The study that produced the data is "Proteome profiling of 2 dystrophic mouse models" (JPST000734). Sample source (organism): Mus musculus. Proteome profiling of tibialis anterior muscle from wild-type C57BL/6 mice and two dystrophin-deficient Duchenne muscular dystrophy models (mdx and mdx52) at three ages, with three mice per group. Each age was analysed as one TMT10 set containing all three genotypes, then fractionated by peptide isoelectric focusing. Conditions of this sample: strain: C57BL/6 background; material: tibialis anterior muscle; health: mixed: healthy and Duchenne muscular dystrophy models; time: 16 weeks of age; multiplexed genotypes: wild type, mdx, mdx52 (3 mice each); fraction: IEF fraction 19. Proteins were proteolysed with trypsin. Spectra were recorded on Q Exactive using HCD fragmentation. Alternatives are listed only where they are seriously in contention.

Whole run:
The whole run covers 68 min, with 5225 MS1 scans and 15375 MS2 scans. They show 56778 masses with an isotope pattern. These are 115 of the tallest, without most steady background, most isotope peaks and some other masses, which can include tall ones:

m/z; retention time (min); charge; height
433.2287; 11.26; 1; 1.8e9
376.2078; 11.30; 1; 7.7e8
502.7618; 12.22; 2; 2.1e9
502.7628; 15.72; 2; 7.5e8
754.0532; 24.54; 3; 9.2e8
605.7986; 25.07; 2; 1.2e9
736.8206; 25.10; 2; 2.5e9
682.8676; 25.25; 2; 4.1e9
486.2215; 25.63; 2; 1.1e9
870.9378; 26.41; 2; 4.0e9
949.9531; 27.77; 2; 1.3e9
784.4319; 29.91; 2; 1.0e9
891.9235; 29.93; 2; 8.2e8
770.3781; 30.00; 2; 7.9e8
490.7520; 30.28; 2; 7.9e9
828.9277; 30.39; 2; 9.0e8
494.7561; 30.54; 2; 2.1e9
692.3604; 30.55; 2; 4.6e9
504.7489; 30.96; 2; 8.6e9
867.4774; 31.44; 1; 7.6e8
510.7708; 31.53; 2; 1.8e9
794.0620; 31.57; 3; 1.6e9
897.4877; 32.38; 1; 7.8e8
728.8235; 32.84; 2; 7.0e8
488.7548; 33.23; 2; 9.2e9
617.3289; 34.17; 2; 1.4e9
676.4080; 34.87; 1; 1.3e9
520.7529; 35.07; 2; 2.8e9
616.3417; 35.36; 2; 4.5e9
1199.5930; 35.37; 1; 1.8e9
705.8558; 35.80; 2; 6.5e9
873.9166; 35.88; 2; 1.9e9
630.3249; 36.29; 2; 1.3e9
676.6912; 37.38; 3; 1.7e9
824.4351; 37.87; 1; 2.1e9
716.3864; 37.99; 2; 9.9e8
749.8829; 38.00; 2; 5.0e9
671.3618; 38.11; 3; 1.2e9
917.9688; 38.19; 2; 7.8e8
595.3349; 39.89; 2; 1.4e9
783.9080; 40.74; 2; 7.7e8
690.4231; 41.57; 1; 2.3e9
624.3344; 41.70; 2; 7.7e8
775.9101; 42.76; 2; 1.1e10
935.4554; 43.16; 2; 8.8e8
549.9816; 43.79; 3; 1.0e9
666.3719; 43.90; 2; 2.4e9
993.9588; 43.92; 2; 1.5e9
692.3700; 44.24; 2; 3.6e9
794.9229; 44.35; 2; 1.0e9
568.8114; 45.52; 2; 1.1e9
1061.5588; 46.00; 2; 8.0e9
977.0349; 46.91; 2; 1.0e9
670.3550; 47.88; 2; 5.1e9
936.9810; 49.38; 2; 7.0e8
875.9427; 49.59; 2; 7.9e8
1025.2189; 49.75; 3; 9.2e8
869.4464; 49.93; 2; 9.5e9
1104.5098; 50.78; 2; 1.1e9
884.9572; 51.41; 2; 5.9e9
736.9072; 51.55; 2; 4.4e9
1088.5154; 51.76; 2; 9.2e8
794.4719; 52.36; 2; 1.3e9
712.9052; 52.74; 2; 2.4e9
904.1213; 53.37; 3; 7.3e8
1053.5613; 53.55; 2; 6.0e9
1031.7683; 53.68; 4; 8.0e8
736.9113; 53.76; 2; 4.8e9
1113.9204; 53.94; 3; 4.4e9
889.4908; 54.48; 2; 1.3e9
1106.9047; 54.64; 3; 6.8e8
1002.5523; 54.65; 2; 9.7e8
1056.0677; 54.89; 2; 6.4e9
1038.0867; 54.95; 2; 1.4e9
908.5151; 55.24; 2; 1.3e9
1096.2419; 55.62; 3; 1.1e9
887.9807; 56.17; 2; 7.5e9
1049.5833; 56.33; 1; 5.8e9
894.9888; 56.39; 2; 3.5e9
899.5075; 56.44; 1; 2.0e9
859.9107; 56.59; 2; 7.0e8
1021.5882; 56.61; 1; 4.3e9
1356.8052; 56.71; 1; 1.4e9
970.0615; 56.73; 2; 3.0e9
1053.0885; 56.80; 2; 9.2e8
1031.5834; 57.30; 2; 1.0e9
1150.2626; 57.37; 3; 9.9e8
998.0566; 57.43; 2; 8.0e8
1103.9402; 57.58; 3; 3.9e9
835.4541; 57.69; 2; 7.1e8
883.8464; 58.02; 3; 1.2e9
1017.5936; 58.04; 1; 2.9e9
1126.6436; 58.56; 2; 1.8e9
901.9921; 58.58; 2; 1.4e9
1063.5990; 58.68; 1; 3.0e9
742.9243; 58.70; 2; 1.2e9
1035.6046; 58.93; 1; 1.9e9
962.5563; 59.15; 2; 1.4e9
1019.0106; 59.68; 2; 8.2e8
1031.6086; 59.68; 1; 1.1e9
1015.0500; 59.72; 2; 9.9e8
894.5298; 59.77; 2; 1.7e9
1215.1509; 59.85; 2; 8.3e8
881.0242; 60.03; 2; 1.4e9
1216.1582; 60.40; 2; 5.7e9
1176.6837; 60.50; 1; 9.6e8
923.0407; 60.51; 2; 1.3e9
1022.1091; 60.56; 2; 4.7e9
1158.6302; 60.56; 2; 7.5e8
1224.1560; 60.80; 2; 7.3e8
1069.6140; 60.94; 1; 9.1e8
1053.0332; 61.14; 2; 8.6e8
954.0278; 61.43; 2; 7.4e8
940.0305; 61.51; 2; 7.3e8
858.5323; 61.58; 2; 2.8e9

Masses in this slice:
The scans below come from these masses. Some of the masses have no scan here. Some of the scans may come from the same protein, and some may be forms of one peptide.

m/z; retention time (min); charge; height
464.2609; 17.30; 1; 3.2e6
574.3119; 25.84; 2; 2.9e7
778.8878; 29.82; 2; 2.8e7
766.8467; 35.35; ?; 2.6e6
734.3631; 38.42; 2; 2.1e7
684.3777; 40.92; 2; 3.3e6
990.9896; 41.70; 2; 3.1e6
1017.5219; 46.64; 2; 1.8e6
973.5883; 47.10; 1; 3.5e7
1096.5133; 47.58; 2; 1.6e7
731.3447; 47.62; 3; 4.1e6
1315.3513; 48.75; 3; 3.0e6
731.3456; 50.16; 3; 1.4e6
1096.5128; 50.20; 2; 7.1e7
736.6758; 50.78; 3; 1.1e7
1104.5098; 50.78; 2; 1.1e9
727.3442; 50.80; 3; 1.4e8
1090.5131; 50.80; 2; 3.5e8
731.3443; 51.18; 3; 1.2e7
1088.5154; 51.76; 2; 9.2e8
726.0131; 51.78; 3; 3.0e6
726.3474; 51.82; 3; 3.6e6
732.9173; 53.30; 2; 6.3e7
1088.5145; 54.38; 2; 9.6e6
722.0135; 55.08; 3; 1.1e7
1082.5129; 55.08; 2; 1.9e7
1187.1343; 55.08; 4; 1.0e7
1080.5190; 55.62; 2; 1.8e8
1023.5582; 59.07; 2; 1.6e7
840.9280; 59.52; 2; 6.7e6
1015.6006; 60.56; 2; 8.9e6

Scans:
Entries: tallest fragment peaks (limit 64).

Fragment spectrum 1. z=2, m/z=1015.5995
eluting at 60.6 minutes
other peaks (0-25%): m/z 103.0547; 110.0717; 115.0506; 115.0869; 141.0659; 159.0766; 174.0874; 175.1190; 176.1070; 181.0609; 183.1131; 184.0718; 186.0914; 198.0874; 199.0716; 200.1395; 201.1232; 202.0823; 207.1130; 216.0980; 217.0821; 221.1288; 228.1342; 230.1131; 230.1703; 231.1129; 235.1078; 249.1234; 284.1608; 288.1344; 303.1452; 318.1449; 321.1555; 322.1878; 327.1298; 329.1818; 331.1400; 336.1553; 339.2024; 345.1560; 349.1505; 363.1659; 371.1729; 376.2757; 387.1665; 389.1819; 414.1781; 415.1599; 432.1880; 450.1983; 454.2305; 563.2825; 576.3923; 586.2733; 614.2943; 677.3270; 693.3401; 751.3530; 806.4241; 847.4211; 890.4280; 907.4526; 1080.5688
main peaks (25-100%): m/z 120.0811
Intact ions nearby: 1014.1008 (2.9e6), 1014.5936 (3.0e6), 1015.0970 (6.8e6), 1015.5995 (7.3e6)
What it could be: none found

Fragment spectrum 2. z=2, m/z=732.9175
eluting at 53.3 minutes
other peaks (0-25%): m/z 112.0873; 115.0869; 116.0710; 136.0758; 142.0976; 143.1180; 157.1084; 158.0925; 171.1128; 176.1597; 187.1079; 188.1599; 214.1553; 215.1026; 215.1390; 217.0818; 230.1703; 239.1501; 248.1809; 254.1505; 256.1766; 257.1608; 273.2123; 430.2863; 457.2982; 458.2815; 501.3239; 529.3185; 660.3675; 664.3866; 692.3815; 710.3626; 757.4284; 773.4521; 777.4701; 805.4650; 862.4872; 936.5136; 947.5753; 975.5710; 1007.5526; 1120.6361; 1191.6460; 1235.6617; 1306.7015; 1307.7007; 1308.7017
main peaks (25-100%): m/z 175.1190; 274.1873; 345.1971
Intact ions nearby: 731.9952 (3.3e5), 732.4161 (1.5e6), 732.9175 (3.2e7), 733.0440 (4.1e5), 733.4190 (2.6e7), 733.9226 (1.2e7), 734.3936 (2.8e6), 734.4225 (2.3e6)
What it could be:
* [TMT6plex]-DIAYLGITDVR: 99%
Labelled peaks: 112.0873 [immonium R-NH3], 136.0758 [immonium Y], 143.1180 [internal-LG-CO], 157.1084 [y1-H2O], 158.0925 [y1-NH3], 171.1128 [internal-LG], 175.1190 [y1], 187.1079 [internal-DV-CO], 215.1026 [internal-DV], 215.1390 [internal-IT], 217.0818 [internal-TD], 230.1703 [cleaved tag], 256.1766 [y2-H2O], 257.1608 [y2-NH3], 274.1873 [y2], 345.1971 [b1], 430.2863 [a2], 458.2815 [b2], 501.3239 [a3], 529.3185 [b3], 660.3675 [y6], 664.3866 [a4], 692.3815 [b4], 773.4521 [y7], 777.4701 [a5], 805.4650 [b5], 862.4872 [b6], 936.5136 [y8], 947.5753 [a7], 975.5710 [b7], 1007.5526 [y9], 1120.6361 [y10], 1191.6460 [b9]

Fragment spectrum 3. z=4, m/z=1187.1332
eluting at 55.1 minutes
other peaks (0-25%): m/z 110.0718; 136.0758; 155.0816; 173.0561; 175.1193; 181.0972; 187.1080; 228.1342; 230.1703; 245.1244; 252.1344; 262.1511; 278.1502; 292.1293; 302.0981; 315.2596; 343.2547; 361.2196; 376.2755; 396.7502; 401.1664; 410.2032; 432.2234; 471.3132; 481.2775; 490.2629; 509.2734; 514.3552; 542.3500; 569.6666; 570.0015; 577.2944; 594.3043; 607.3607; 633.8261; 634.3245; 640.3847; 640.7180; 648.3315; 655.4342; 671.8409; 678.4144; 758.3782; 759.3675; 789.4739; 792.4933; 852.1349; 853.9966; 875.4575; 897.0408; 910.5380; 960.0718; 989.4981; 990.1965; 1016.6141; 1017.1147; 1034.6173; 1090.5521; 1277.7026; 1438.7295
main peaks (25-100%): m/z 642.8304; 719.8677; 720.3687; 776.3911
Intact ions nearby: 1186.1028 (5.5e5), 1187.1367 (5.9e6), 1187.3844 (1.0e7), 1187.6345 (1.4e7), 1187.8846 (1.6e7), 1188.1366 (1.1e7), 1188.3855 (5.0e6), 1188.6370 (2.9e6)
What it could be:
* [TMT6plex]-LQAIHLEGEK[TMT6plex]EIVIYQDDLEGDVQIPGPPTNVQASEVSR: 99%
Labelled peaks: 110.0718 [immonium H], 136.0758 [immonium Y], 155.0816 [internal-PG], 173.0561 [internal-GD], 175.1193 [y1], 187.1080 [internal-VS], 228.1342 [internal-VQ], 230.1703 [cleaved tag], 245.1244 [y2-NH3], 252.1344 [internal-PGP], 262.1511 [y2], 292.1293 [internal-YQ], 302.0981 [internal-EGD], 315.2596 [a1], 343.2547 [b1], 361.2196 [y3], 396.7502 [b5++], 401.1664 [internal-EGDV], 410.2032 [internal-PPTN], 471.3132 [b2], 490.2629 [y4], 509.2734 [internal-PPTNV], 514.3552 [a3], 542.3500 [b3], 569.6666 [b11+++], 570.0015 [b11+++ M+1], 577.2944 [y5], 594.3043 [y11++], 607.3607 [b12+++], 633.8261 [y12-H2O++], 634.3245 [y12-H2O++ M+1], 640.3847 [b13+++], 640.7180 [b13+++ M+1], 642.8304 [y12++], 648.3315 [y6], 655.4342 [b4], 719.8677 [y14++], 720.3687 [y14++ M+1], 758.3782 [y7-H2O], 759.3675 [y7-NH3], 776.3911 [y7], 789.4739 [b10++], 792.4933 [b5], 853.9966 [b11++], 875.4575 [y8], 910.5380 [b12++], 960.0718 [b13++], 989.4981 [y9], 1016.6141 [b14++], 1017.1147 [b14++ M+1], 1034.6173 [b7], 1090.5521 [y10], 1438.7295 [y14]

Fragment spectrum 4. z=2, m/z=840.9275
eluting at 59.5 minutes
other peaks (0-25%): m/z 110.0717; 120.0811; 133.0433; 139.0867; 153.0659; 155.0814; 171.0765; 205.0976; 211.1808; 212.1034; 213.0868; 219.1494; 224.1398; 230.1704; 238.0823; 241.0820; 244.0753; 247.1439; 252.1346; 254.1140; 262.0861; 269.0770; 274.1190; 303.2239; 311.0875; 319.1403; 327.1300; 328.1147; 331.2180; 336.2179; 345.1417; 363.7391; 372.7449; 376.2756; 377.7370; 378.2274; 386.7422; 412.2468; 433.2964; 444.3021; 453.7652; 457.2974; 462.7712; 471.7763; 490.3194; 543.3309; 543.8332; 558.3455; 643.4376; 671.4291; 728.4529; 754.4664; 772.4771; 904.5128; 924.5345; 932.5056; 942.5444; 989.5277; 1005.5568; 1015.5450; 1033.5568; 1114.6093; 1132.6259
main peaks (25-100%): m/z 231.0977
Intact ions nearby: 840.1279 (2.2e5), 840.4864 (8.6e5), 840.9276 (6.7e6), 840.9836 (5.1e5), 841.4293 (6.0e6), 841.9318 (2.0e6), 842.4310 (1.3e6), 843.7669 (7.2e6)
What it could be:
* [TMT6plex]-TLNLTC[Carbamidomethyl]TVFGNPD: 99%
Labelled peaks: 120.0811 [immonium F], 133.0433 [immonium C(cam)], 205.0976 [internal-FG], 212.1034 [internal-NP], 213.0868 [y2-H2O], 219.1494 [internal-VF-CO], 230.1704 [cleaved tag], 231.0977 [y2], 244.0753 [internal-TC[Carbamidomethyl]-H2O], 247.1439 [internal-VF], 262.0861 [internal-TC[Carbamidomethyl]], 303.2239 [a1], 319.1403 [internal-FGN], 327.1300 [y3-H2O], 328.1147 [y3-NH3], 331.2180 [b1], 345.1417 [y3], 444.3021 [b2], 558.3455 [b3], 643.4376 [a4], 671.4291 [b4], 754.4664 [b5-H2O], 772.4771 [b5], 904.5128 [a6], 932.5056 [b6], 1005.5568 [a7], 1015.5450 [b7-H2O], 1033.5568 [b7], 1114.6093 [b8-H2O], 1132.6259 [b8]

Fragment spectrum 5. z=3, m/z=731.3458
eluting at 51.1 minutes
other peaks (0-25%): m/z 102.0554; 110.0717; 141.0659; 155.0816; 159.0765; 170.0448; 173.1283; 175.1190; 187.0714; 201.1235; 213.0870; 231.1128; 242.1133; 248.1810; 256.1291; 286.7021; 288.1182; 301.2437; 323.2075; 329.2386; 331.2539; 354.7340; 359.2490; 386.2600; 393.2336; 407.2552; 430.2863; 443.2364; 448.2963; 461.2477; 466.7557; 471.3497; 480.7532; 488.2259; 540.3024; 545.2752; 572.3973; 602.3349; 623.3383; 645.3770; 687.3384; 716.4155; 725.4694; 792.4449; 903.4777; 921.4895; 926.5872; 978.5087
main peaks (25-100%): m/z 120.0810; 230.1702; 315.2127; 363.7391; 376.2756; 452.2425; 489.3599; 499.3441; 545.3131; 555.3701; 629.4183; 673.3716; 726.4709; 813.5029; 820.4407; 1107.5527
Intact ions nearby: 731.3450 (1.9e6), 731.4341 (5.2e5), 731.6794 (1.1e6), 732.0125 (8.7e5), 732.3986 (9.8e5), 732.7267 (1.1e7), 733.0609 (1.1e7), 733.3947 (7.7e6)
What it could be: not identified

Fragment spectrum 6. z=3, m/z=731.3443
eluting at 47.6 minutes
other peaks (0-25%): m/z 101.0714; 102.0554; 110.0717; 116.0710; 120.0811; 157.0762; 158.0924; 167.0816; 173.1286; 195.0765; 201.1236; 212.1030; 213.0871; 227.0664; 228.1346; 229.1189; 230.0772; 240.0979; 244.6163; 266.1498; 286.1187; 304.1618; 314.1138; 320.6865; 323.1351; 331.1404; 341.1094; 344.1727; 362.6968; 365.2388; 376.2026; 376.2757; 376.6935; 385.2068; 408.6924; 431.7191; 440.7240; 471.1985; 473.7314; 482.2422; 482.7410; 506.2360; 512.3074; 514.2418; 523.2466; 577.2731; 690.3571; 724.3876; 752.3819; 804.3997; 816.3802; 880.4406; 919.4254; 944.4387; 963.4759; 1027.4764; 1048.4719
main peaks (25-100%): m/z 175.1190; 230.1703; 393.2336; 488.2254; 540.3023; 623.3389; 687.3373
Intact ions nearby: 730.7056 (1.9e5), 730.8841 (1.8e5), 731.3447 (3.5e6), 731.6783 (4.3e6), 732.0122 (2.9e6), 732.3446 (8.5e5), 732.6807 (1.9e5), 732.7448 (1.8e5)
What it could be:
* [TMT6plex]-YFM[Oxidation]EQTVEDNLAW[Oxidation]ER: 90%
Labelled peaks: 101.0714 [immonium Q], 102.0554 [immonium E], 120.0811 [immonium F], 158.0924 [y1-NH3], 173.1286 [internal-TV-CO], 175.1190 [y1], 201.1236 [internal-TV], 228.1346 [internal-NL], 229.1189 [internal-VE], 230.0772 [internal-DN], 230.1703 [cleaved tag], 244.6163 [y3-H2O++], 304.1618 [y2], 365.2388 [a1], 393.2336 [b1], 488.2254 [y3-H2O], 506.2360 [y3], 512.3074 [a2], 540.3023 [b2], 577.2731 [y4], 623.3389 [b3-CH4SO], 687.3373 [b3], 690.3571 [y5], 752.3819 [b4-CH4SO], 804.3997 [y6], 816.3802 [b4], 880.4406 [b5-CH4SO], 919.4254 [y7], 944.4387 [b5], 1027.4764 [b6-H2O], 1048.4719 [y8]

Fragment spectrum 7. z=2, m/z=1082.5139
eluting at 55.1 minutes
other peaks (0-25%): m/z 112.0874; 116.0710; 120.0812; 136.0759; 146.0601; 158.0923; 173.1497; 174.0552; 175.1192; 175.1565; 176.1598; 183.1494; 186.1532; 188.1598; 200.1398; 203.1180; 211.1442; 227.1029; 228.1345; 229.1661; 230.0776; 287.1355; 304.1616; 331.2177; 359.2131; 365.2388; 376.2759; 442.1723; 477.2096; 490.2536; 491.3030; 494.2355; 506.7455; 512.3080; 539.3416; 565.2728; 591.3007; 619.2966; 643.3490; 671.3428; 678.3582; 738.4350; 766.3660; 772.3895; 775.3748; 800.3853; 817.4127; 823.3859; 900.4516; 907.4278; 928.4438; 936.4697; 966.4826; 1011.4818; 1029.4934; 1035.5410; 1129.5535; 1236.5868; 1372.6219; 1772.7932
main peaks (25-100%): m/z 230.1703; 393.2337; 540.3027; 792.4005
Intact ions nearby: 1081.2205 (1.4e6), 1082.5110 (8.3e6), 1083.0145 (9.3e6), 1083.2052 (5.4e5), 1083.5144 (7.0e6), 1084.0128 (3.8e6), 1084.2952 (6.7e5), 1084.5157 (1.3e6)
Compared with scan 6, the neutral mass is about 28.00 Da lighter. Shared peaks include that scan's b1, b2, y1 and y2.
What it could be:
* [TMT6plex]-YFMEQTVEDNLAW[Trp->Kynurenin]ER: 90%
Labelled peaks: 112.0874 [immonium R-NH3], 120.0812 [immonium F], 136.0759 [immonium Y], 158.0923 [y1-NH3], 175.1192 [y1], 200.1398 [internal-NL-CO], 228.1345 [internal-NL], 230.0776 [internal-DN], 230.1703 [cleaved tag], 287.1355 [y2-NH3], 304.1616 [y2], 365.2388 [a1], 393.2337 [b1], 477.2096 [y3-NH3], 494.2355 [y3], 512.3080 [a2], 540.3027 [b2], 565.2728 [y4], 643.3490 [a3], 671.3428 [b3], 678.3582 [y5], 772.3895 [a4], 775.3748 [y6-NH3], 792.4005 [y6], 800.3853 [b4], 900.4516 [a5], 907.4278 [y7], 928.4438 [b5], 1011.4818 [b6-H2O], 1029.4934 [b6], 1236.5868 [y10], 1372.6219 [b9]

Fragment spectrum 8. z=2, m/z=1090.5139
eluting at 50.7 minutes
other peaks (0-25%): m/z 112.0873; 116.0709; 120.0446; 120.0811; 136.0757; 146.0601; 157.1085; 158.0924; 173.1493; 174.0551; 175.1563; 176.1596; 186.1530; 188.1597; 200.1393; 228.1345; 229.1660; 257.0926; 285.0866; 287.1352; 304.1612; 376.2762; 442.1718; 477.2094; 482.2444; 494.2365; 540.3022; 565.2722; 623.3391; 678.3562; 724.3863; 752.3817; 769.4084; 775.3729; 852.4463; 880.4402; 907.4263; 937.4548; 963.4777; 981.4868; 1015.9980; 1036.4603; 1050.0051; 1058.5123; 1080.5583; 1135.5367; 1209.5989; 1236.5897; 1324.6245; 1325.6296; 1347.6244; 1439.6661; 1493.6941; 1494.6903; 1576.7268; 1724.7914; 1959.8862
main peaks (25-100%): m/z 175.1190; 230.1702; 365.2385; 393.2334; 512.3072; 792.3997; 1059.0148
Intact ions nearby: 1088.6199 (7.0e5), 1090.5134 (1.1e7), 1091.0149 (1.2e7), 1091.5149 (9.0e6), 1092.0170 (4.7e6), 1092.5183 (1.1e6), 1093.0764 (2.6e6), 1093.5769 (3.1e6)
Compared with scan 6, this peptide measures about 12.00 Da lighter. The peaks in common include that scan's b1, b2, y1 and y2. Shifted by that mass: that scan's y3 to 494.2365, y4 to 565.2722, y5 to 678.3562, y6 to 792.3997, y7 to 907.4263.
What it could be:
* [TMT6plex]-YFM[Oxidation]EQTVEDNLAW[Trp->Kynurenin]ER: 90%
Labelled peaks: 112.0873 [immonium R-NH3], 120.0811 [immonium F], 136.0757 [immonium Y], 157.1085 [y1-H2O], 158.0924 [y1-NH3], 175.1190 [y1], 200.1393 [internal-NL-CO], 228.1345 [internal-NL], 230.1702 [cleaved tag], 287.1352 [y2-NH3], 304.1612 [y2], 365.2385 [a1], 393.2334 [b1], 477.2094 [y3-NH3], 494.2365 [y3], 512.3072 [a2], 540.3022 [b2], 565.2722 [y4], 623.3391 [b3-CH4SO], 678.3562 [y5], 752.3817 [b4-CH4SO], 775.3729 [y6-NH3], 792.3997 [y6], 880.4402 [b5-CH4SO], 907.4263 [y7], 981.4868 [b6-CH4SO], 1036.4603 [y8], 1058.5123 [precursor-CH4SO++], 1059.0148 [precursor-CH4SO++ M+1], 1080.5583 [b7-CH4SO], 1135.5367 [y9], 1209.5989 [b8-CH4SO], 1236.5897 [y10], 1324.6245 [b9-CH4SO], 1325.6296 [b9-CH4SO M+1], 1347.6244 [y11-NH3], 1493.6941 [y12], 1494.6903 [y12 M+1], 1576.7268 [y13-CH4SO]

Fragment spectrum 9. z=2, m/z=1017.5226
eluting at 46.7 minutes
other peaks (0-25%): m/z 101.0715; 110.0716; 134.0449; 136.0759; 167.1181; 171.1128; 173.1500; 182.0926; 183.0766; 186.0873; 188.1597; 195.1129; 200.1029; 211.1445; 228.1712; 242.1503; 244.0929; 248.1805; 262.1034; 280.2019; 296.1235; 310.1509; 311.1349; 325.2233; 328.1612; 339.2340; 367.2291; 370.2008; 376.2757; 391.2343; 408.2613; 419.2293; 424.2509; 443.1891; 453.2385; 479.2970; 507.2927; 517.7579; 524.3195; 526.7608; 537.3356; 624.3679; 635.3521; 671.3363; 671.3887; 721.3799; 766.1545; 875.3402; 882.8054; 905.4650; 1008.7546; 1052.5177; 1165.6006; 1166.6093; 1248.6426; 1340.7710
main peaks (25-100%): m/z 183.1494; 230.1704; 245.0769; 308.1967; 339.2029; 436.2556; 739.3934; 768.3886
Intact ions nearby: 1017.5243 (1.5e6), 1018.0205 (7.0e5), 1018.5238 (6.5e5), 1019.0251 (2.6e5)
What it could be:
* [TMT6plex]-HGLSDPSEITPPIQAQD: 99%
Labelled peaks: 101.0715 [immonium Q], 110.0716 [immonium H], 134.0449 [y1], 230.1704 [cleaved tag], 244.0929 [y2-H2O], 245.0769 [y2-NH3], 262.1034 [y2], 308.1967 [internal-PPI], 328.1612 [internal-QAQ], 339.2029 [internal-PIQ], 339.2340 [a1], 367.2291 [b1], 424.2509 [b2], 436.2556 [internal-PPIQ], 443.1891 [y4-H2O], 507.2927 [internal-PPIQA], 517.7579 [b8-H2O++], 526.7608 [b8++], 537.3356 [b3], 624.3679 [b4], 635.3521 [internal-PPIQAQ], 671.3363 [y6], 721.3799 [b5-H2O], 739.3934 [b5], 768.3886 [y7], 905.4650 [b7-H2O], 1052.5177 [b8], 1165.6006 [b9], 1166.6093 [b9 M+1], 1248.6426 [b10-H2O]

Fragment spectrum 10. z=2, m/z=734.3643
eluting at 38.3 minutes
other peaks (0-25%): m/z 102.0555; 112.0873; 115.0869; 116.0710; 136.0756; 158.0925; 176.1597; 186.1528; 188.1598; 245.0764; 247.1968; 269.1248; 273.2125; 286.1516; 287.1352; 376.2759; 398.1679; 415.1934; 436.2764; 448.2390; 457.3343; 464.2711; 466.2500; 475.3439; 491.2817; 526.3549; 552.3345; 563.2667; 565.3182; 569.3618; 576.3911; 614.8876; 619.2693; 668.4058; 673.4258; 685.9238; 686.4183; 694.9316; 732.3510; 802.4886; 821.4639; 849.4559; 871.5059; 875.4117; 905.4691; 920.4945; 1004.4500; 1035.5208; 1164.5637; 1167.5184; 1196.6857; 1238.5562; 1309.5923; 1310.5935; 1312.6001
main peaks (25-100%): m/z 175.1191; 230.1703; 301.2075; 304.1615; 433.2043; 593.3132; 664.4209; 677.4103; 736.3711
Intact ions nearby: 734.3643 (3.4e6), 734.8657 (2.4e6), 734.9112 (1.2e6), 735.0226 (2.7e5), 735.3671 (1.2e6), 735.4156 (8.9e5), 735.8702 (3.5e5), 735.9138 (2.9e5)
What it could be:
* [TMT6plex]-AYEE[Methyl]IADEER: 90%
Labelled peaks: 102.0555 [immonium E], 112.0873 [immonium R-NH3], 136.0756 [immonium Y], 158.0925 [y1-NH3], 175.1191 [y1], 230.1703 [cleaved tag], 245.0764 [internal-DE], 273.2125 [a1], 286.1516 [y2-H2O], 287.1352 [y2-NH3], 301.2075 [b1], 304.1615 [y2], 415.1934 [y3-H2O], 433.2043 [y3], 436.2764 [a2], 464.2711 [b2], 565.3182 [a3], 593.3132 [b3], 619.2693 [y5], 732.3510 [y6], 736.3711 [b4], 821.4639 [a5], 849.4559 [b5], 875.4117 [y7], 920.4945 [b6], 1004.4500 [y8], 1035.5208 [b7], 1164.5637 [b8], 1167.5184 [y9]

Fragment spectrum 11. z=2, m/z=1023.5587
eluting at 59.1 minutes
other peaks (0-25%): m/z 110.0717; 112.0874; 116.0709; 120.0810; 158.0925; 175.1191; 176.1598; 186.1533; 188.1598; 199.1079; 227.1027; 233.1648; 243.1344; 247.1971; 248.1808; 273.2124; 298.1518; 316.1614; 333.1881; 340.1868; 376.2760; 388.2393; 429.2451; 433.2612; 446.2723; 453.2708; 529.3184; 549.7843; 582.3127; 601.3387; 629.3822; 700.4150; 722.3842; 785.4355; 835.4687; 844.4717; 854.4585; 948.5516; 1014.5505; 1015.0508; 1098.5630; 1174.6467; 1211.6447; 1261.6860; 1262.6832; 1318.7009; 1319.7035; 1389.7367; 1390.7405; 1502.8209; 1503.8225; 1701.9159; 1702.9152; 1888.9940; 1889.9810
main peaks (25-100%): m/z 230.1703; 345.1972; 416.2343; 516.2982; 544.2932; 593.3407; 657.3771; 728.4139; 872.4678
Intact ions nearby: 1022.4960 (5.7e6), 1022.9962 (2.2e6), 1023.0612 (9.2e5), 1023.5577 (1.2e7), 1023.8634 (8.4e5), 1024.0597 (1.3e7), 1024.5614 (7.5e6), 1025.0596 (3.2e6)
What it could be:
* [TMT6plex]-DAQLAGSPELLEFLGTR: 99%
Labelled peaks: 112.0874 [immonium R-NH3], 120.0810 [immonium F], 158.0925 [y1-NH3], 175.1191 [y1], 199.1079 [internal-PE-CO], 227.1027 [internal-PE], 230.1703 [cleaved tag], 243.1344 [internal-EL], 316.1614 [y3-NH3], 333.1881 [y3], 340.1868 [internal-PEL], 345.1972 [b1], 388.2393 [a2], 416.2343 [b2], 429.2451 [y4-NH3], 446.2723 [y4], 453.2708 [internal-PELL], 516.2982 [a3], 544.2932 [b3], 582.3127 [internal-PELLE], 593.3407 [y5], 629.3822 [a4], 657.3771 [b4], 700.4150 [a5], 722.3842 [y6], 728.4139 [b5], 785.4355 [b6], 835.4687 [y7], 844.4717 [a7], 854.4585 [b7-H2O], 872.4678 [b7], 948.5516 [y8], 1014.5505 [precursor-H2O++], 1015.0508 [precursor-NH3++], 1098.5630 [b9], 1174.6467 [y10], 1211.6447 [b10], 1261.6860 [y11], 1262.6832 [y11 M+1], 1318.7009 [y12], 1319.7035 [y12 M+1], 1389.7367 [y13], 1390.7405 [y13 M+1], 1502.8209 [y14], 1503.8225 [y14 M+1], 1701.9159 [y16], 1702.9152 [y16 M+1]

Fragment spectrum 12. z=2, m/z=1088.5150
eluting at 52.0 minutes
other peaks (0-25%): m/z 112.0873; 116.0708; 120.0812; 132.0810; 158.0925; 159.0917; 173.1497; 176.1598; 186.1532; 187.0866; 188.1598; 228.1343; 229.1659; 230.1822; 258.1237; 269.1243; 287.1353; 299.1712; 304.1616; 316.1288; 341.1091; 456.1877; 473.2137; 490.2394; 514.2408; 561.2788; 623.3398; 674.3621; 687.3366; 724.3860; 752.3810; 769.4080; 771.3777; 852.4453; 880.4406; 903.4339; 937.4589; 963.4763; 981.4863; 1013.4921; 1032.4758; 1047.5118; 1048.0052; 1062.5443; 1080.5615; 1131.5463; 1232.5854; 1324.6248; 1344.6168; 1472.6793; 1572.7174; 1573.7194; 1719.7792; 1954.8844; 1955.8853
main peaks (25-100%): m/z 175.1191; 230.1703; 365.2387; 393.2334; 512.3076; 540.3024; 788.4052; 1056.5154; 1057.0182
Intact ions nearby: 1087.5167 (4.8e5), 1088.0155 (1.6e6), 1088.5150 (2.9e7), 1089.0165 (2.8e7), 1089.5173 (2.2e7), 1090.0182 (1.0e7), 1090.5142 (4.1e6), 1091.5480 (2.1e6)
Against scan 6, the neutral mass is about 16.00 Da lighter. Shared peaks include scan 6's b1, b2, b3, y1 and y2. Shifted by that mass: that scan's y3 to 490.2394, y4 to 561.2788, y5 to 674.3621, y6 to 788.4052, y7 to 903.4339.
What it could be:
* [TMT6plex]-YFM[Oxidation]EQTVEDNLAWER: 99%
Labelled peaks: 112.0873 [immonium R-NH3], 120.0812 [immonium F], 158.0925 [y1-NH3], 159.0917 [immonium W], 175.1191 [y1], 228.1343 [internal-NL], 230.1703 [cleaved tag], 258.1237 [internal-AW], 287.1353 [y2-NH3], 299.1712 [internal-NLA], 304.1616 [y2], 316.1288 [internal-WE], 365.2387 [a1], 393.2334 [b1], 473.2137 [y3-NH3], 490.2394 [y3], 512.3076 [a2], 540.3024 [b2], 561.2788 [y4], 623.3398 [b3-CH4SO], 674.3621 [y5], 687.3366 [b3], 752.3810 [b4-CH4SO], 771.3777 [y6-NH3], 788.4052 [y6], 880.4406 [b5-CH4SO], 903.4339 [y7], 981.4863 [b6-CH4SO], 1032.4758 [y8], 1056.5154 [precursor-CH4SO++], 1057.0182 [precursor-CH4SO++ M+1], 1080.5615 [b7-CH4SO], 1131.5463 [y9], 1232.5854 [y10], 1324.6248 [b9-CH4SO]

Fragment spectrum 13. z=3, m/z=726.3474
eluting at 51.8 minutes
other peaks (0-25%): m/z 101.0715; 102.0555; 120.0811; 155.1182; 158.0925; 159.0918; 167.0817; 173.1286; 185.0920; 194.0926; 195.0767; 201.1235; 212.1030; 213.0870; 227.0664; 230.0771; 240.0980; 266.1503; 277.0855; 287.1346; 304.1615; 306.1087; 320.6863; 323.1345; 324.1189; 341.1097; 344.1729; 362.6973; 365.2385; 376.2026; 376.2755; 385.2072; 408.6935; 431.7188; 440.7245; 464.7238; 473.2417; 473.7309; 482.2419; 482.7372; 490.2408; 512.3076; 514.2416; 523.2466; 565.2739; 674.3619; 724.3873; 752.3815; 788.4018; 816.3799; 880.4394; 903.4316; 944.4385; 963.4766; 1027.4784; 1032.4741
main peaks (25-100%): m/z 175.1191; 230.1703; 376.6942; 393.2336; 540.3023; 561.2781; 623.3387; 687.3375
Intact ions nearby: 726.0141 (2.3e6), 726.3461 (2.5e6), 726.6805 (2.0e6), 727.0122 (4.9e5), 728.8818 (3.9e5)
What it could be:
* [TMT6plex]-YFM[Oxidation]EQTVEDNLAWER selected as M+1: 99%
Labelled peaks: 101.0715 [immonium Q], 102.0555 [immonium E], 120.0811 [immonium F], 158.0925 [y1-NH3], 159.0918 [immonium W], 173.1286 [internal-TV-CO], 175.1191 [y1], 201.1235 [internal-TV], 230.0771 [internal-DN], 230.1703 [cleaved tag], 277.0855 [internal-M[Oxidation]E], 287.1346 [y2-NH3], 304.1615 [y2], 365.2385 [a1], 393.2336 [b1], 490.2408 [y3], 512.3076 [a2], 540.3023 [b2], 561.2781 [y4], 623.3387 [b3-CH4SO], 674.3619 [y5], 687.3375 [b3], 752.3815 [b4-CH4SO], 788.4018 [y6], 816.3799 [b4], 880.4394 [b5-CH4SO], 903.4316 [y7], 944.4385 [b5], 1027.4784 [b6-H2O], 1032.4741 [y8]

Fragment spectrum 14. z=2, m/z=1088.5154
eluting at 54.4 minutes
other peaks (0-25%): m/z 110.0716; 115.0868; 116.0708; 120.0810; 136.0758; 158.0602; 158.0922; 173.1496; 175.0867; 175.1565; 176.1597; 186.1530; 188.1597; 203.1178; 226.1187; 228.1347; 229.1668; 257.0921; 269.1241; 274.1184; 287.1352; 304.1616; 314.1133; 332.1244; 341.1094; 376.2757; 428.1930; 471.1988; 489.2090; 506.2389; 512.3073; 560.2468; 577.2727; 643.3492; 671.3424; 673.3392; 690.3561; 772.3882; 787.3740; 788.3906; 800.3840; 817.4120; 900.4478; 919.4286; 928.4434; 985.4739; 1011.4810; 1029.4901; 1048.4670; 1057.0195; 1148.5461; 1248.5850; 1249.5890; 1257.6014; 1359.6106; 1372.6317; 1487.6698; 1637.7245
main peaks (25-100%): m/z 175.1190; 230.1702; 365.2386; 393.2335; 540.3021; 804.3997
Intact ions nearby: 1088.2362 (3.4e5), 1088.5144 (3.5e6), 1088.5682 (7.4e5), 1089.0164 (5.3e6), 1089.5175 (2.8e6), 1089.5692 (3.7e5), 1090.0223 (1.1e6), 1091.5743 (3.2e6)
The same precursor as scan 12, but 2 min later. A modification may sit on another residue here, which would move the fragments between the two sites. The peaks in common include that scan's b1, b2, y1 and y2.
What it could be:
* [TMT6plex]-YFMEQTVEDNLAW[Oxidation]ER: 90%
Labelled peaks: 120.0810 [immonium F], 136.0758 [immonium Y], 158.0922 [y1-NH3], 175.1190 [y1], 228.1347 [internal-NL], 230.1702 [cleaved tag], 274.1184 [internal-AW[Oxidation]], 287.1352 [y2-NH3], 304.1616 [y2], 314.1133 [internal-W[Oxidation]E-H2O], 332.1244 [internal-W[Oxidation]E], 365.2386 [a1], 393.2335 [b1], 489.2090 [y3-NH3], 506.2389 [y3], 512.3073 [a2], 540.3021 [b2], 560.2468 [y4-NH3], 577.2727 [y4], 643.3492 [a3], 671.3424 [b3], 690.3561 [y5], 772.3882 [a4], 787.3740 [y6-NH3], 800.3840 [b4], 804.3997 [y6], 900.4478 [a5], 919.4286 [y7], 928.4434 [b5], 1011.4810 [b6-H2O], 1029.4901 [b6], 1048.4670 [y8], 1248.5850 [y10], 1249.5890 [y10 M+1], 1257.6014 [b8], 1359.6106 [y11-NH3], 1372.6317 [b9], 1487.6698 [y12-H2O]

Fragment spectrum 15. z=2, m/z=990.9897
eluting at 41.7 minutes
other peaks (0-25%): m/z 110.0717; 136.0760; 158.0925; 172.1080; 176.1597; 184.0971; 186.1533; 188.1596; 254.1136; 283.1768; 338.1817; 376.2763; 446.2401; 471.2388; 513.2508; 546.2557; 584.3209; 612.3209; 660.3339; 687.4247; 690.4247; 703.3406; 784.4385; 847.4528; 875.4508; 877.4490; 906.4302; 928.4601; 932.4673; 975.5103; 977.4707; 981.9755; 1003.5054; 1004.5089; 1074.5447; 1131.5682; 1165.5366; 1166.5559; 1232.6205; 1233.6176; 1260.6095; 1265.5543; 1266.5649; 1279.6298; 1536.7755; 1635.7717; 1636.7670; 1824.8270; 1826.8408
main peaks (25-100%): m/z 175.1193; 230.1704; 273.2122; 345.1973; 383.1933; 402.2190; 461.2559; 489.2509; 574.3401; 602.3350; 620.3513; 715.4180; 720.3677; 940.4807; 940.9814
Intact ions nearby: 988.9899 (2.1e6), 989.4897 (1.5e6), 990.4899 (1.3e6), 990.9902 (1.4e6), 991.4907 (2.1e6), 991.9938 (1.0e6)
What it could be:
* [TMT6plex]-DGSLIC[Carbamidomethyl]QAGEPGK[Succinyl]YR selected as M+1: 90%
Labelled peaks: 136.0760 [immonium Y], 158.0925 [y1-NH3], 175.1193 [y1], 230.1704 [cleaved tag], 338.1817 [y2], 345.1973 [b1], 383.1933 [internal-PGK[Succinyl]], 402.2190 [b2], 461.2559 [a3], 471.2388 [b3-H2O], 489.2509 [b3], 546.2557 [internal-PGK[Succinyl]Y], 574.3401 [a4], 584.3209 [b4-H2O], 602.3350 [b4], 687.4247 [a5], 703.3406 [y5-NH3], 715.4180 [b5], 720.3677 [y5], 847.4528 [a6], 875.4508 [b6], 906.4302 [y7], 975.5103 [a7], 977.4707 [y8], 981.9755 [precursor-NH3++], 1003.5054 [b7], 1004.5089 [b7 M+1], 1074.5447 [b8], 1131.5682 [b9], 1232.6205 [a10], 1233.6176 [a10 M+1], 1260.6095 [b10], 1265.5543 [y10], 1266.5649 [y10 M+1], 1635.7717 [y14], 1636.7670 [y14 M+1]

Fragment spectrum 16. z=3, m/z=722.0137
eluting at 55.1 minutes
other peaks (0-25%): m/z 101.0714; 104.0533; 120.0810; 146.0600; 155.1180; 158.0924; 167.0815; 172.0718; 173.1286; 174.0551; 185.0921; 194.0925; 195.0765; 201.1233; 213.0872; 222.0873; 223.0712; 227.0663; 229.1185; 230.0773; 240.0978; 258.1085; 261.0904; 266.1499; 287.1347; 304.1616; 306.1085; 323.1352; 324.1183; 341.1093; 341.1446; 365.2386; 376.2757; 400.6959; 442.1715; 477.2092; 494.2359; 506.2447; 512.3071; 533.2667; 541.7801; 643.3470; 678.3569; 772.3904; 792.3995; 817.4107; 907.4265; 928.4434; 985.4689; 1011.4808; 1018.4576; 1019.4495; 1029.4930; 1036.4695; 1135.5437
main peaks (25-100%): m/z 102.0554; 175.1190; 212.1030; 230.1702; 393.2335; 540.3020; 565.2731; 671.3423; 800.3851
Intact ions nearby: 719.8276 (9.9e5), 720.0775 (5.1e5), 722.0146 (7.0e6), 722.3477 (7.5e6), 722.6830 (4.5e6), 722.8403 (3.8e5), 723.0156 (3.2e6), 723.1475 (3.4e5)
Same neutral mass as scan 7, at another charge and at about the same time. The peaks in common include scan 7's b6, y1, y2, y3, y4, y5, y6 and y7.
What it could be:
* [TMT6plex]-YFMEQTVEDNLAW[Trp->Kynurenin]ER: 90%
Labelled peaks: 101.0714 [immonium Q], 102.0554 [immonium E], 104.0533 [immonium M], 120.0810 [immonium F], 158.0924 [y1-NH3], 173.1286 [internal-TV-CO], 175.1190 [y1], 201.1233 [internal-TV], 229.1185 [internal-VE], 230.0773 [internal-DN], 230.1702 [cleaved tag], 240.0978 [internal-EQ-H2O], 258.1085 [internal-EQ], 261.0904 [internal-ME], 287.1347 [y2-NH3], 304.1616 [y2], 365.2386 [a1], 393.2335 [b1], 477.2092 [y3-NH3], 494.2359 [y3], 512.3071 [a2], 540.3020 [b2], 565.2731 [y4], 643.3470 [a3], 671.3423 [b3], 678.3569 [y5], 772.3904 [a4], 792.3995 [y6], 800.3851 [b4], 907.4265 [y7], 928.4434 [b5], 1011.4808 [b6-H2O], 1018.4576 [y8-H2O], 1019.4495 [y8-NH3], 1029.4930 [b6], 1036.4695 [y8], 1135.5437 [y9]

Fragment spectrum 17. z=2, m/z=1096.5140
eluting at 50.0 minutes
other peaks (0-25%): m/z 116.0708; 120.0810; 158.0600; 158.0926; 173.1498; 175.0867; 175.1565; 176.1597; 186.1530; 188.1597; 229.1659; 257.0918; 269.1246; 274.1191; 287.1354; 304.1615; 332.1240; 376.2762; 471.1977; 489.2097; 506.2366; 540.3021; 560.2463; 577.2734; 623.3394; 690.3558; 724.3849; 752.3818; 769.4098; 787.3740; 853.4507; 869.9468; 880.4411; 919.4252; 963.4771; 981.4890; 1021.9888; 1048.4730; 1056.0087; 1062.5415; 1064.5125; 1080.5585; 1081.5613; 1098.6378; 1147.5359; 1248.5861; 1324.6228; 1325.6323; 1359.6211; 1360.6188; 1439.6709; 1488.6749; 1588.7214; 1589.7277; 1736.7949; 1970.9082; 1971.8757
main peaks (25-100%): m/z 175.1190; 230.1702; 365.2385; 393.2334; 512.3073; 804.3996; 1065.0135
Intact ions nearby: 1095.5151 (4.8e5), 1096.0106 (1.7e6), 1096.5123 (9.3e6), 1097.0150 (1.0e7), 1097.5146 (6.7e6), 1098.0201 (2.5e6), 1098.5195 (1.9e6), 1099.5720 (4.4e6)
The same neutral mass as scan 6, at another charge, but 2 min later. Shared peaks include that scan's y1, y2, y3, y4, y5, y6, y7 and y8.
What it could be:
* [TMT6plex]-YFM[Oxidation]EQTVEDNLAW[Oxidation]ER: 90%
Labelled peaks: 120.0810 [immonium F], 158.0926 [y1-NH3], 175.1190 [y1], 230.1702 [cleaved tag], 274.1191 [internal-AW[Oxidation]], 287.1354 [y2-NH3], 304.1615 [y2], 332.1240 [internal-W[Oxidation]E], 365.2385 [a1], 393.2334 [b1], 489.2097 [y3-NH3], 506.2366 [y3], 512.3073 [a2], 540.3021 [b2], 560.2463 [y4-NH3], 577.2734 [y4], 623.3394 [b3-CH4SO], 690.3558 [y5], 752.3818 [b4-CH4SO], 787.3740 [y6-NH3], 804.3996 [y6], 880.4411 [b5-CH4SO], 919.4252 [y7], 981.4890 [b6-CH4SO], 1048.4730 [y8], 1064.5125 [precursor-CH4SO++], 1065.0135 [precursor-CH4SO++ M+1], 1080.5585 [b7-CH4SO], 1081.5613 [b7-CH4SO M+1], 1147.5359 [y9], 1248.5861 [y10], 1324.6228 [b9-CH4SO], 1325.6323 [b9-CH4SO M+1], 1359.6211 [y11-NH3], 1360.6188 [y11-NH3 M+1], 1588.7214 [y13-CH4SO], 1589.7277 [y13-CH4SO M+1]

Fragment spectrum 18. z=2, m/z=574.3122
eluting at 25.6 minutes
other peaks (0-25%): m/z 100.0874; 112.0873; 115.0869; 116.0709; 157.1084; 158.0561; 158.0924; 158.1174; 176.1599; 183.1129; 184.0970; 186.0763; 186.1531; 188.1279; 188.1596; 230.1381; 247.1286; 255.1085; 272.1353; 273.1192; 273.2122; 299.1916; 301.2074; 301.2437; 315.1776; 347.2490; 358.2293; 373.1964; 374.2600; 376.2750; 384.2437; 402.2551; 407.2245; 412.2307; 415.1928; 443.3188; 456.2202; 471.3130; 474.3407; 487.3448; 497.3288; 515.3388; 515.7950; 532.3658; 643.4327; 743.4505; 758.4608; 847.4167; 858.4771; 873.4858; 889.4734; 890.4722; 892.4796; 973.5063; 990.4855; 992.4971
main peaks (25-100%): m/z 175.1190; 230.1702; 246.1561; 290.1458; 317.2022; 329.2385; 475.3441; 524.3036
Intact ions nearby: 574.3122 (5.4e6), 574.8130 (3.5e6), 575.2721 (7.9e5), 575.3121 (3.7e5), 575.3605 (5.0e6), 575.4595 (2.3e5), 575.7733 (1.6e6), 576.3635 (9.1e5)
What it could be:
* [TMT6plex]-ATLK[Succinyl]DDR: 90%
Labelled peaks: 112.0873 [immonium R-NH3], 157.1084 [y1-H2O], 158.0924 [y1-NH3], 175.1190 [y1], 230.1702 [cleaved tag], 272.1353 [y2-H2O], 273.1192 [y2-NH3], 273.2122 [a1], 290.1458 [y2], 301.2074 [b1], 374.2600 [a2], 384.2437 [b2-H2O], 402.2551 [b2], 487.3448 [a3], 497.3288 [b3-H2O], 515.3388 [b3], 743.4505 [b4], 847.4167 [y6], 858.4771 [b5], 973.5063 [b6]

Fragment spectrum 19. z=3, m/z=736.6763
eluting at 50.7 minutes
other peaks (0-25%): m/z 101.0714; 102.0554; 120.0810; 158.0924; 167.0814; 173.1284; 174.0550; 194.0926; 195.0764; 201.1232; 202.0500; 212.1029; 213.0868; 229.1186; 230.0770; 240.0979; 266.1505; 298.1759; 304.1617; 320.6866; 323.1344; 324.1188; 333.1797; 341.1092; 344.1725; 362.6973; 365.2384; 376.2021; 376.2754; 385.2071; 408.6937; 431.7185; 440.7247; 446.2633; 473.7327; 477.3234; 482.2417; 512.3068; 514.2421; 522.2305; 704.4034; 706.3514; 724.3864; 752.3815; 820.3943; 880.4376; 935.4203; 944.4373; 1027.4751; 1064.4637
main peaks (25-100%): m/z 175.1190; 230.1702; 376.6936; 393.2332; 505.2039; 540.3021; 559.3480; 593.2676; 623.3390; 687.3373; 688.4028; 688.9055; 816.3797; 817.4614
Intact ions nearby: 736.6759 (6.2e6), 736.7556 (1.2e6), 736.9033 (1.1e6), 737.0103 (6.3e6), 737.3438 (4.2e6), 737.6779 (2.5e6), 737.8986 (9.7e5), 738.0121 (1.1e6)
Relative to scan 17, this peptide measures about 15.99 Da heavier. Recurring here: scan 17's b1, b2, y1 and y2. Moved by the same mass: that scan's y3 to 522.2305, y4 to 593.2676, y5 to 706.3514, y6 to 820.3943, y7 to 935.4203.
What it could be:
* [TMT6plex]-YFM[Oxidation]EQTVEDNLAW[Dioxidation]ER: 90%
Labelled peaks: 101.0714 [immonium Q], 102.0554 [immonium E], 120.0810 [immonium F], 158.0924 [y1-NH3], 175.1190 [y1], 230.1702 [cleaved tag], 304.1617 [y2], 365.2384 [a1], 393.2332 [b1], 505.2039 [y3-NH3], 512.3068 [a2], 522.2305 [y3], 540.3021 [b2], 593.2676 [y4], 623.3390 [b3-CH4SO], 687.3373 [b3], 706.3514 [y5], 752.3815 [b4-CH4SO], 816.3797 [b4], 820.3943 [y6], 880.4376 [b5-CH4SO], 935.4203 [y7], 944.4373 [b5], 1027.4751 [b6-H2O], 1064.4637 [y8]

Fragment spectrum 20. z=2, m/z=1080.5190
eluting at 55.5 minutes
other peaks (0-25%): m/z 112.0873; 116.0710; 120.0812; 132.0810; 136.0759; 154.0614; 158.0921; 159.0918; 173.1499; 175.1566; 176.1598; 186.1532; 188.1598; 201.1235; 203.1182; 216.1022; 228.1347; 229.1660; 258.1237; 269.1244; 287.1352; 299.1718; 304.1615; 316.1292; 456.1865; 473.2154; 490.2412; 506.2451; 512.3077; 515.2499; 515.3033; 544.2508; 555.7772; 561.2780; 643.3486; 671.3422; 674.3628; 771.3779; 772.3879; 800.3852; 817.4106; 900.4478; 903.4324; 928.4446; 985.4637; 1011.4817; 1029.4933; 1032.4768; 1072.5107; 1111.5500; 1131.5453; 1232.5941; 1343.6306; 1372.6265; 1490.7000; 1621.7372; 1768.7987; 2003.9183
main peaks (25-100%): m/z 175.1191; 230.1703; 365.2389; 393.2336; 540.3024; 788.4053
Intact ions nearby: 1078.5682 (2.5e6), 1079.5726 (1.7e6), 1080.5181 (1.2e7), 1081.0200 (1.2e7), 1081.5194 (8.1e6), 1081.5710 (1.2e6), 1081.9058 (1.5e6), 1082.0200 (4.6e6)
Relative to scan 7, the neutral mass is about 3.99 Da lighter. Recurring here: that scan's b2, b3, b4, b5, b6, b9, y1 and y2. Shifted by that mass: that scan's y3 to 490.2412, y4 to 561.2780, y5 to 674.3628, y6 to 788.4053, y7 to 903.4324.
What it could be:
* [TMT6plex]-YFMEQTVEDNLAWER: 99%
Labelled peaks: 112.0873 [immonium R-NH3], 120.0812 [immonium F], 136.0759 [immonium Y], 158.0921 [y1-NH3], 159.0918 [immonium W], 175.1191 [y1], 201.1235 [internal-TV], 228.1347 [internal-NL], 230.1703 [cleaved tag], 258.1237 [internal-AW], 287.1352 [y2-NH3], 299.1718 [internal-NLA], 304.1615 [y2], 316.1292 [internal-WE], 365.2389 [a1], 393.2336 [b1], 473.2154 [y3-NH3], 490.2412 [y3], 512.3077 [a2], 540.3024 [b2], 544.2508 [y4-NH3], 561.2780 [y4], 643.3486 [a3], 671.3422 [b3], 674.3628 [y5], 771.3779 [y6-NH3], 772.3879 [a4], 788.4053 [y6], 800.3852 [b4], 900.4478 [a5], 903.4324 [y7], 928.4446 [b5], 1011.4817 [b6-H2O], 1029.4933 [b6], 1032.4768 [y8], 1131.5453 [y9], 1232.5941 [y10], 1343.6306 [y11-NH3], 1372.6265 [b9]

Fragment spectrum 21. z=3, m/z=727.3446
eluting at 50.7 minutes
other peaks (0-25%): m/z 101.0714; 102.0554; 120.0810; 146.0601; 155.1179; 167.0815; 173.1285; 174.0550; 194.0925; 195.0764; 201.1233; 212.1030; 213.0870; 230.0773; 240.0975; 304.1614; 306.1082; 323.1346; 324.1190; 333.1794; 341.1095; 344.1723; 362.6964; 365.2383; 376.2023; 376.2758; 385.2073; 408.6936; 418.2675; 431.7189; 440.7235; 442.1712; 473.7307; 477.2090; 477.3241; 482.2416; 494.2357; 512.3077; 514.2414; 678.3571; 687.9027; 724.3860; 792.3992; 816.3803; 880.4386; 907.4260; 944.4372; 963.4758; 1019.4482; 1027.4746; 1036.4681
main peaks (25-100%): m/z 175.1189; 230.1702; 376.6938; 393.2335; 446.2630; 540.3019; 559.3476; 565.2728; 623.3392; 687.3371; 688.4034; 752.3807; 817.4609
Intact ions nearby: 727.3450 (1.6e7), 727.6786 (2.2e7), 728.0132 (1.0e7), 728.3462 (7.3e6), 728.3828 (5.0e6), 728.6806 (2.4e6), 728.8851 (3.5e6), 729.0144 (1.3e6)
The same neutral mass as scan 8, in a different charge state and at about the same time. The peaks in common include scan 8's y1, y2, y3, y4, y5, y6, y7 and y8.
What it could be:
* [TMT6plex]-YFM[Oxidation]EQTVEDNLAW[Trp->Kynurenin]ER: 90%
Labelled peaks: 101.0714 [immonium Q], 102.0554 [immonium E], 120.0810 [immonium F], 173.1285 [internal-TV-CO], 175.1189 [y1], 201.1233 [internal-TV], 230.0773 [internal-DN], 230.1702 [cleaved tag], 304.1614 [y2], 365.2383 [a1], 393.2335 [b1], 477.2090 [y3-NH3], 494.2357 [y3], 512.3077 [a2], 540.3019 [b2], 565.2728 [y4], 623.3392 [b3-CH4SO], 678.3571 [y5], 687.3371 [b3], 752.3807 [b4-CH4SO], 792.3992 [y6], 816.3803 [b4], 880.4386 [b5-CH4SO], 907.4260 [y7], 944.4372 [b5], 1019.4482 [y8-NH3], 1027.4746 [b6-H2O], 1036.4681 [y8]

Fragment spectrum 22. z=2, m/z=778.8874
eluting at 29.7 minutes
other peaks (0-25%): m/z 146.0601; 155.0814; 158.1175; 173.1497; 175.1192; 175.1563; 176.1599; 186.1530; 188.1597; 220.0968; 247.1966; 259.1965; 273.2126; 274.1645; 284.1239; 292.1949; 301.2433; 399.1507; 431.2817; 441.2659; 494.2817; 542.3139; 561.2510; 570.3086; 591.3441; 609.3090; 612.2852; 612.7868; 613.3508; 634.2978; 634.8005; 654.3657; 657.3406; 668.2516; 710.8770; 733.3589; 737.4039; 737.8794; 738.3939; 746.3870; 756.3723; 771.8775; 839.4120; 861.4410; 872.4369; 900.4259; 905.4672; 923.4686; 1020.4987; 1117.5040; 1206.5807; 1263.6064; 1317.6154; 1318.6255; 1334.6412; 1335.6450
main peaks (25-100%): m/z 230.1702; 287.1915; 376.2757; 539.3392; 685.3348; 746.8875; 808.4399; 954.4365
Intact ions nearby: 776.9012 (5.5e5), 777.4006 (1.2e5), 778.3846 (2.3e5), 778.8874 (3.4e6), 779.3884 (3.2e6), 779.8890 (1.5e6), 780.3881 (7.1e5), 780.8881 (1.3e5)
What it could be:
* [TMT6plex]-GPGEDAM[Oxidation]DYK[TMT6plex]: 99%
Labelled peaks: 230.1702 [cleaved tag], 259.1965 [a1], 284.1239 [internal-PGE], 287.1915 [b1], 376.2757 [y1], 399.1507 [internal-PGED], 441.2659 [b3], 539.3392 [y2], 542.3139 [a4], 570.3086 [b4], 654.3657 [y3], 657.3406 [a5], 685.3348 [b5], 737.4039 [y4-CH4SO], 746.8875 [precursor-CH4SO++], 756.3723 [b6], 808.4399 [y5-CH4SO], 839.4120 [b7-CH4SO], 872.4369 [y5], 923.4686 [y6-CH4SO], 954.4365 [b8-CH4SO], 1117.5040 [b9-CH4SO], 1206.5807 [y9-CH4SO]

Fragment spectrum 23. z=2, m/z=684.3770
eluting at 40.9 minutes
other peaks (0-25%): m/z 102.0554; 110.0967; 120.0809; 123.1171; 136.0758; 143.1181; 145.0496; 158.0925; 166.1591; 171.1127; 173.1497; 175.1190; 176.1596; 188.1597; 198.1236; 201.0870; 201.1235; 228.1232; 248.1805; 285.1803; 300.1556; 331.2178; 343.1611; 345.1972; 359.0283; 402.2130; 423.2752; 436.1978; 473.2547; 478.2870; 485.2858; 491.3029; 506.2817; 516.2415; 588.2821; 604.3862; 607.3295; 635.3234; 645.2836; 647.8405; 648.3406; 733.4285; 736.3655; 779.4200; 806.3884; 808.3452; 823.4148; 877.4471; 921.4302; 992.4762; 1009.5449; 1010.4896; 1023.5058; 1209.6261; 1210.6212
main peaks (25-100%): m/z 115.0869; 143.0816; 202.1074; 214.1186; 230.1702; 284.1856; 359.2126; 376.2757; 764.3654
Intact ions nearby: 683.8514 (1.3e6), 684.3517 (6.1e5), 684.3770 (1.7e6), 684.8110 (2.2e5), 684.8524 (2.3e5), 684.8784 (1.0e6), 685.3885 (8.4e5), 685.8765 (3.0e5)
What it could be:
* [TMT6plex]-EFEEIDK[TMT6plex]: 99%
Labelled peaks: 102.0554 [immonium E], 120.0809 [immonium F], 230.1702 [cleaved tag], 331.2178 [a1], 359.2126 [b1], 376.2757 [y1], 478.2870 [a2], 491.3029 [y2], 506.2817 [b2], 604.3862 [y3], 607.3295 [a3], 635.3234 [b3], 733.4285 [y4], 764.3654 [b4], 877.4471 [b5], 992.4762 [b6], 1009.5449 [y6]

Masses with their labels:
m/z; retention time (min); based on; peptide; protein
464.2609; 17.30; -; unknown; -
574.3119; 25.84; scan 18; [TMT6plex]-ATLK[Succinyl]DDR; Myom2
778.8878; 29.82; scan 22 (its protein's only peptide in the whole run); [TMT6plex]-GPGEDAM[Oxidation]DYK[TMT6plex]; Akt2 (rests on one peptide)
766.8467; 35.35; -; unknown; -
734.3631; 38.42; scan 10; [TMT6plex]-AYEE[Methyl]IADEER; Myom2
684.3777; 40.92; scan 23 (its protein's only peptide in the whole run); [TMT6plex]-EFEEIDK[TMT6plex]; Ptpn1 (rests on one peptide)
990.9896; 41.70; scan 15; [TMT6plex]-DGSLIC[Carbamidomethyl]QAGEPGK[Succinyl]YR selected as M+1; Myom2
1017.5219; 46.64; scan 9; [TMT6plex]-HGLSDPSEITPPIQAQD; Myom2
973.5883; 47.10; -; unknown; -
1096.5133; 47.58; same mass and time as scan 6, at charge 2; [TMT6plex]-YFM[Oxidation]EQTVEDNLAW[Oxidation]ER; Myom2
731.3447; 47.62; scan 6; [TMT6plex]-YFM[Oxidation]EQTVEDNLAW[Oxidation]ER; Myom2
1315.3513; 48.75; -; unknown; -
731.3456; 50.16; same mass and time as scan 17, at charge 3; [TMT6plex]-YFM[Oxidation]EQTVEDNLAW[Oxidation]ER; Myom2
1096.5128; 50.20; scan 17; [TMT6plex]-YFM[Oxidation]EQTVEDNLAW[Oxidation]ER; Myom2
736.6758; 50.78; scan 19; [TMT6plex]-YFM[Oxidation]EQTVEDNLAW[Dioxidation]ER; Myom2
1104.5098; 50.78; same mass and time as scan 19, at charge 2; [TMT6plex]-YFM[Oxidation]EQTVEDNLAW[Dioxidation]ER; Myom2
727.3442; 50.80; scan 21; [TMT6plex]-YFM[Oxidation]EQTVEDNLAW[Trp->Kynurenin]ER; Myom2
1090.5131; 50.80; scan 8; [TMT6plex]-YFM[Oxidation]EQTVEDNLAW[Trp->Kynurenin]ER; Myom2
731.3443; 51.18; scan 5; unknown; -
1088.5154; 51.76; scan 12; [TMT6plex]-YFM[Oxidation]EQTVEDNLAWER; Myom2
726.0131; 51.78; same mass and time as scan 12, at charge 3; [TMT6plex]-YFM[Oxidation]EQTVEDNLAWER; Myom2
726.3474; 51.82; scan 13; [TMT6plex]-YFM[Oxidation]EQTVEDNLAWER selected as M+1; Myom2
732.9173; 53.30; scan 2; [TMT6plex]-DIAYLGITDVR; Mbl2
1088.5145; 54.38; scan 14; [TMT6plex]-YFMEQTVEDNLAW[Oxidation]ER; Myom2
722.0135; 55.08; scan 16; [TMT6plex]-YFMEQTVEDNLAW[Trp->Kynurenin]ER; Myom2
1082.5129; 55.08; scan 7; [TMT6plex]-YFMEQTVEDNLAW[Trp->Kynurenin]ER; Myom2
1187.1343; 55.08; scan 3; [TMT6plex]-LQAIHLEGEK[TMT6plex]EIVIYQDDLEGDVQIPGPPTNVQASEVSR; Myom2
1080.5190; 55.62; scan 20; [TMT6plex]-YFMEQTVEDNLAWER; Myom2
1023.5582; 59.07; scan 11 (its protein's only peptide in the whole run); [TMT6plex]-DAQLAGSPELLEFLGTR; Hs1bp3 (rests on one peptide)
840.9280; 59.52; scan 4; [TMT6plex]-TLNLTC[Carbamidomethyl]TVFGNPD; Myom2
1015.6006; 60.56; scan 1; unknown; -

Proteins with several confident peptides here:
- Scans 3, 4, 6, 7, 8, 9, 10, 12, 13, 14, 15, 16, 17, 18, 19, 20 and 21: 7 peptides of Myomesin 2 (Myom2, Q14BI5). These scans cover residues 129-143, 190-204, 486-524, 591-607, 946-955, 1200-1206 and 1361-1373 of its 1463 residues.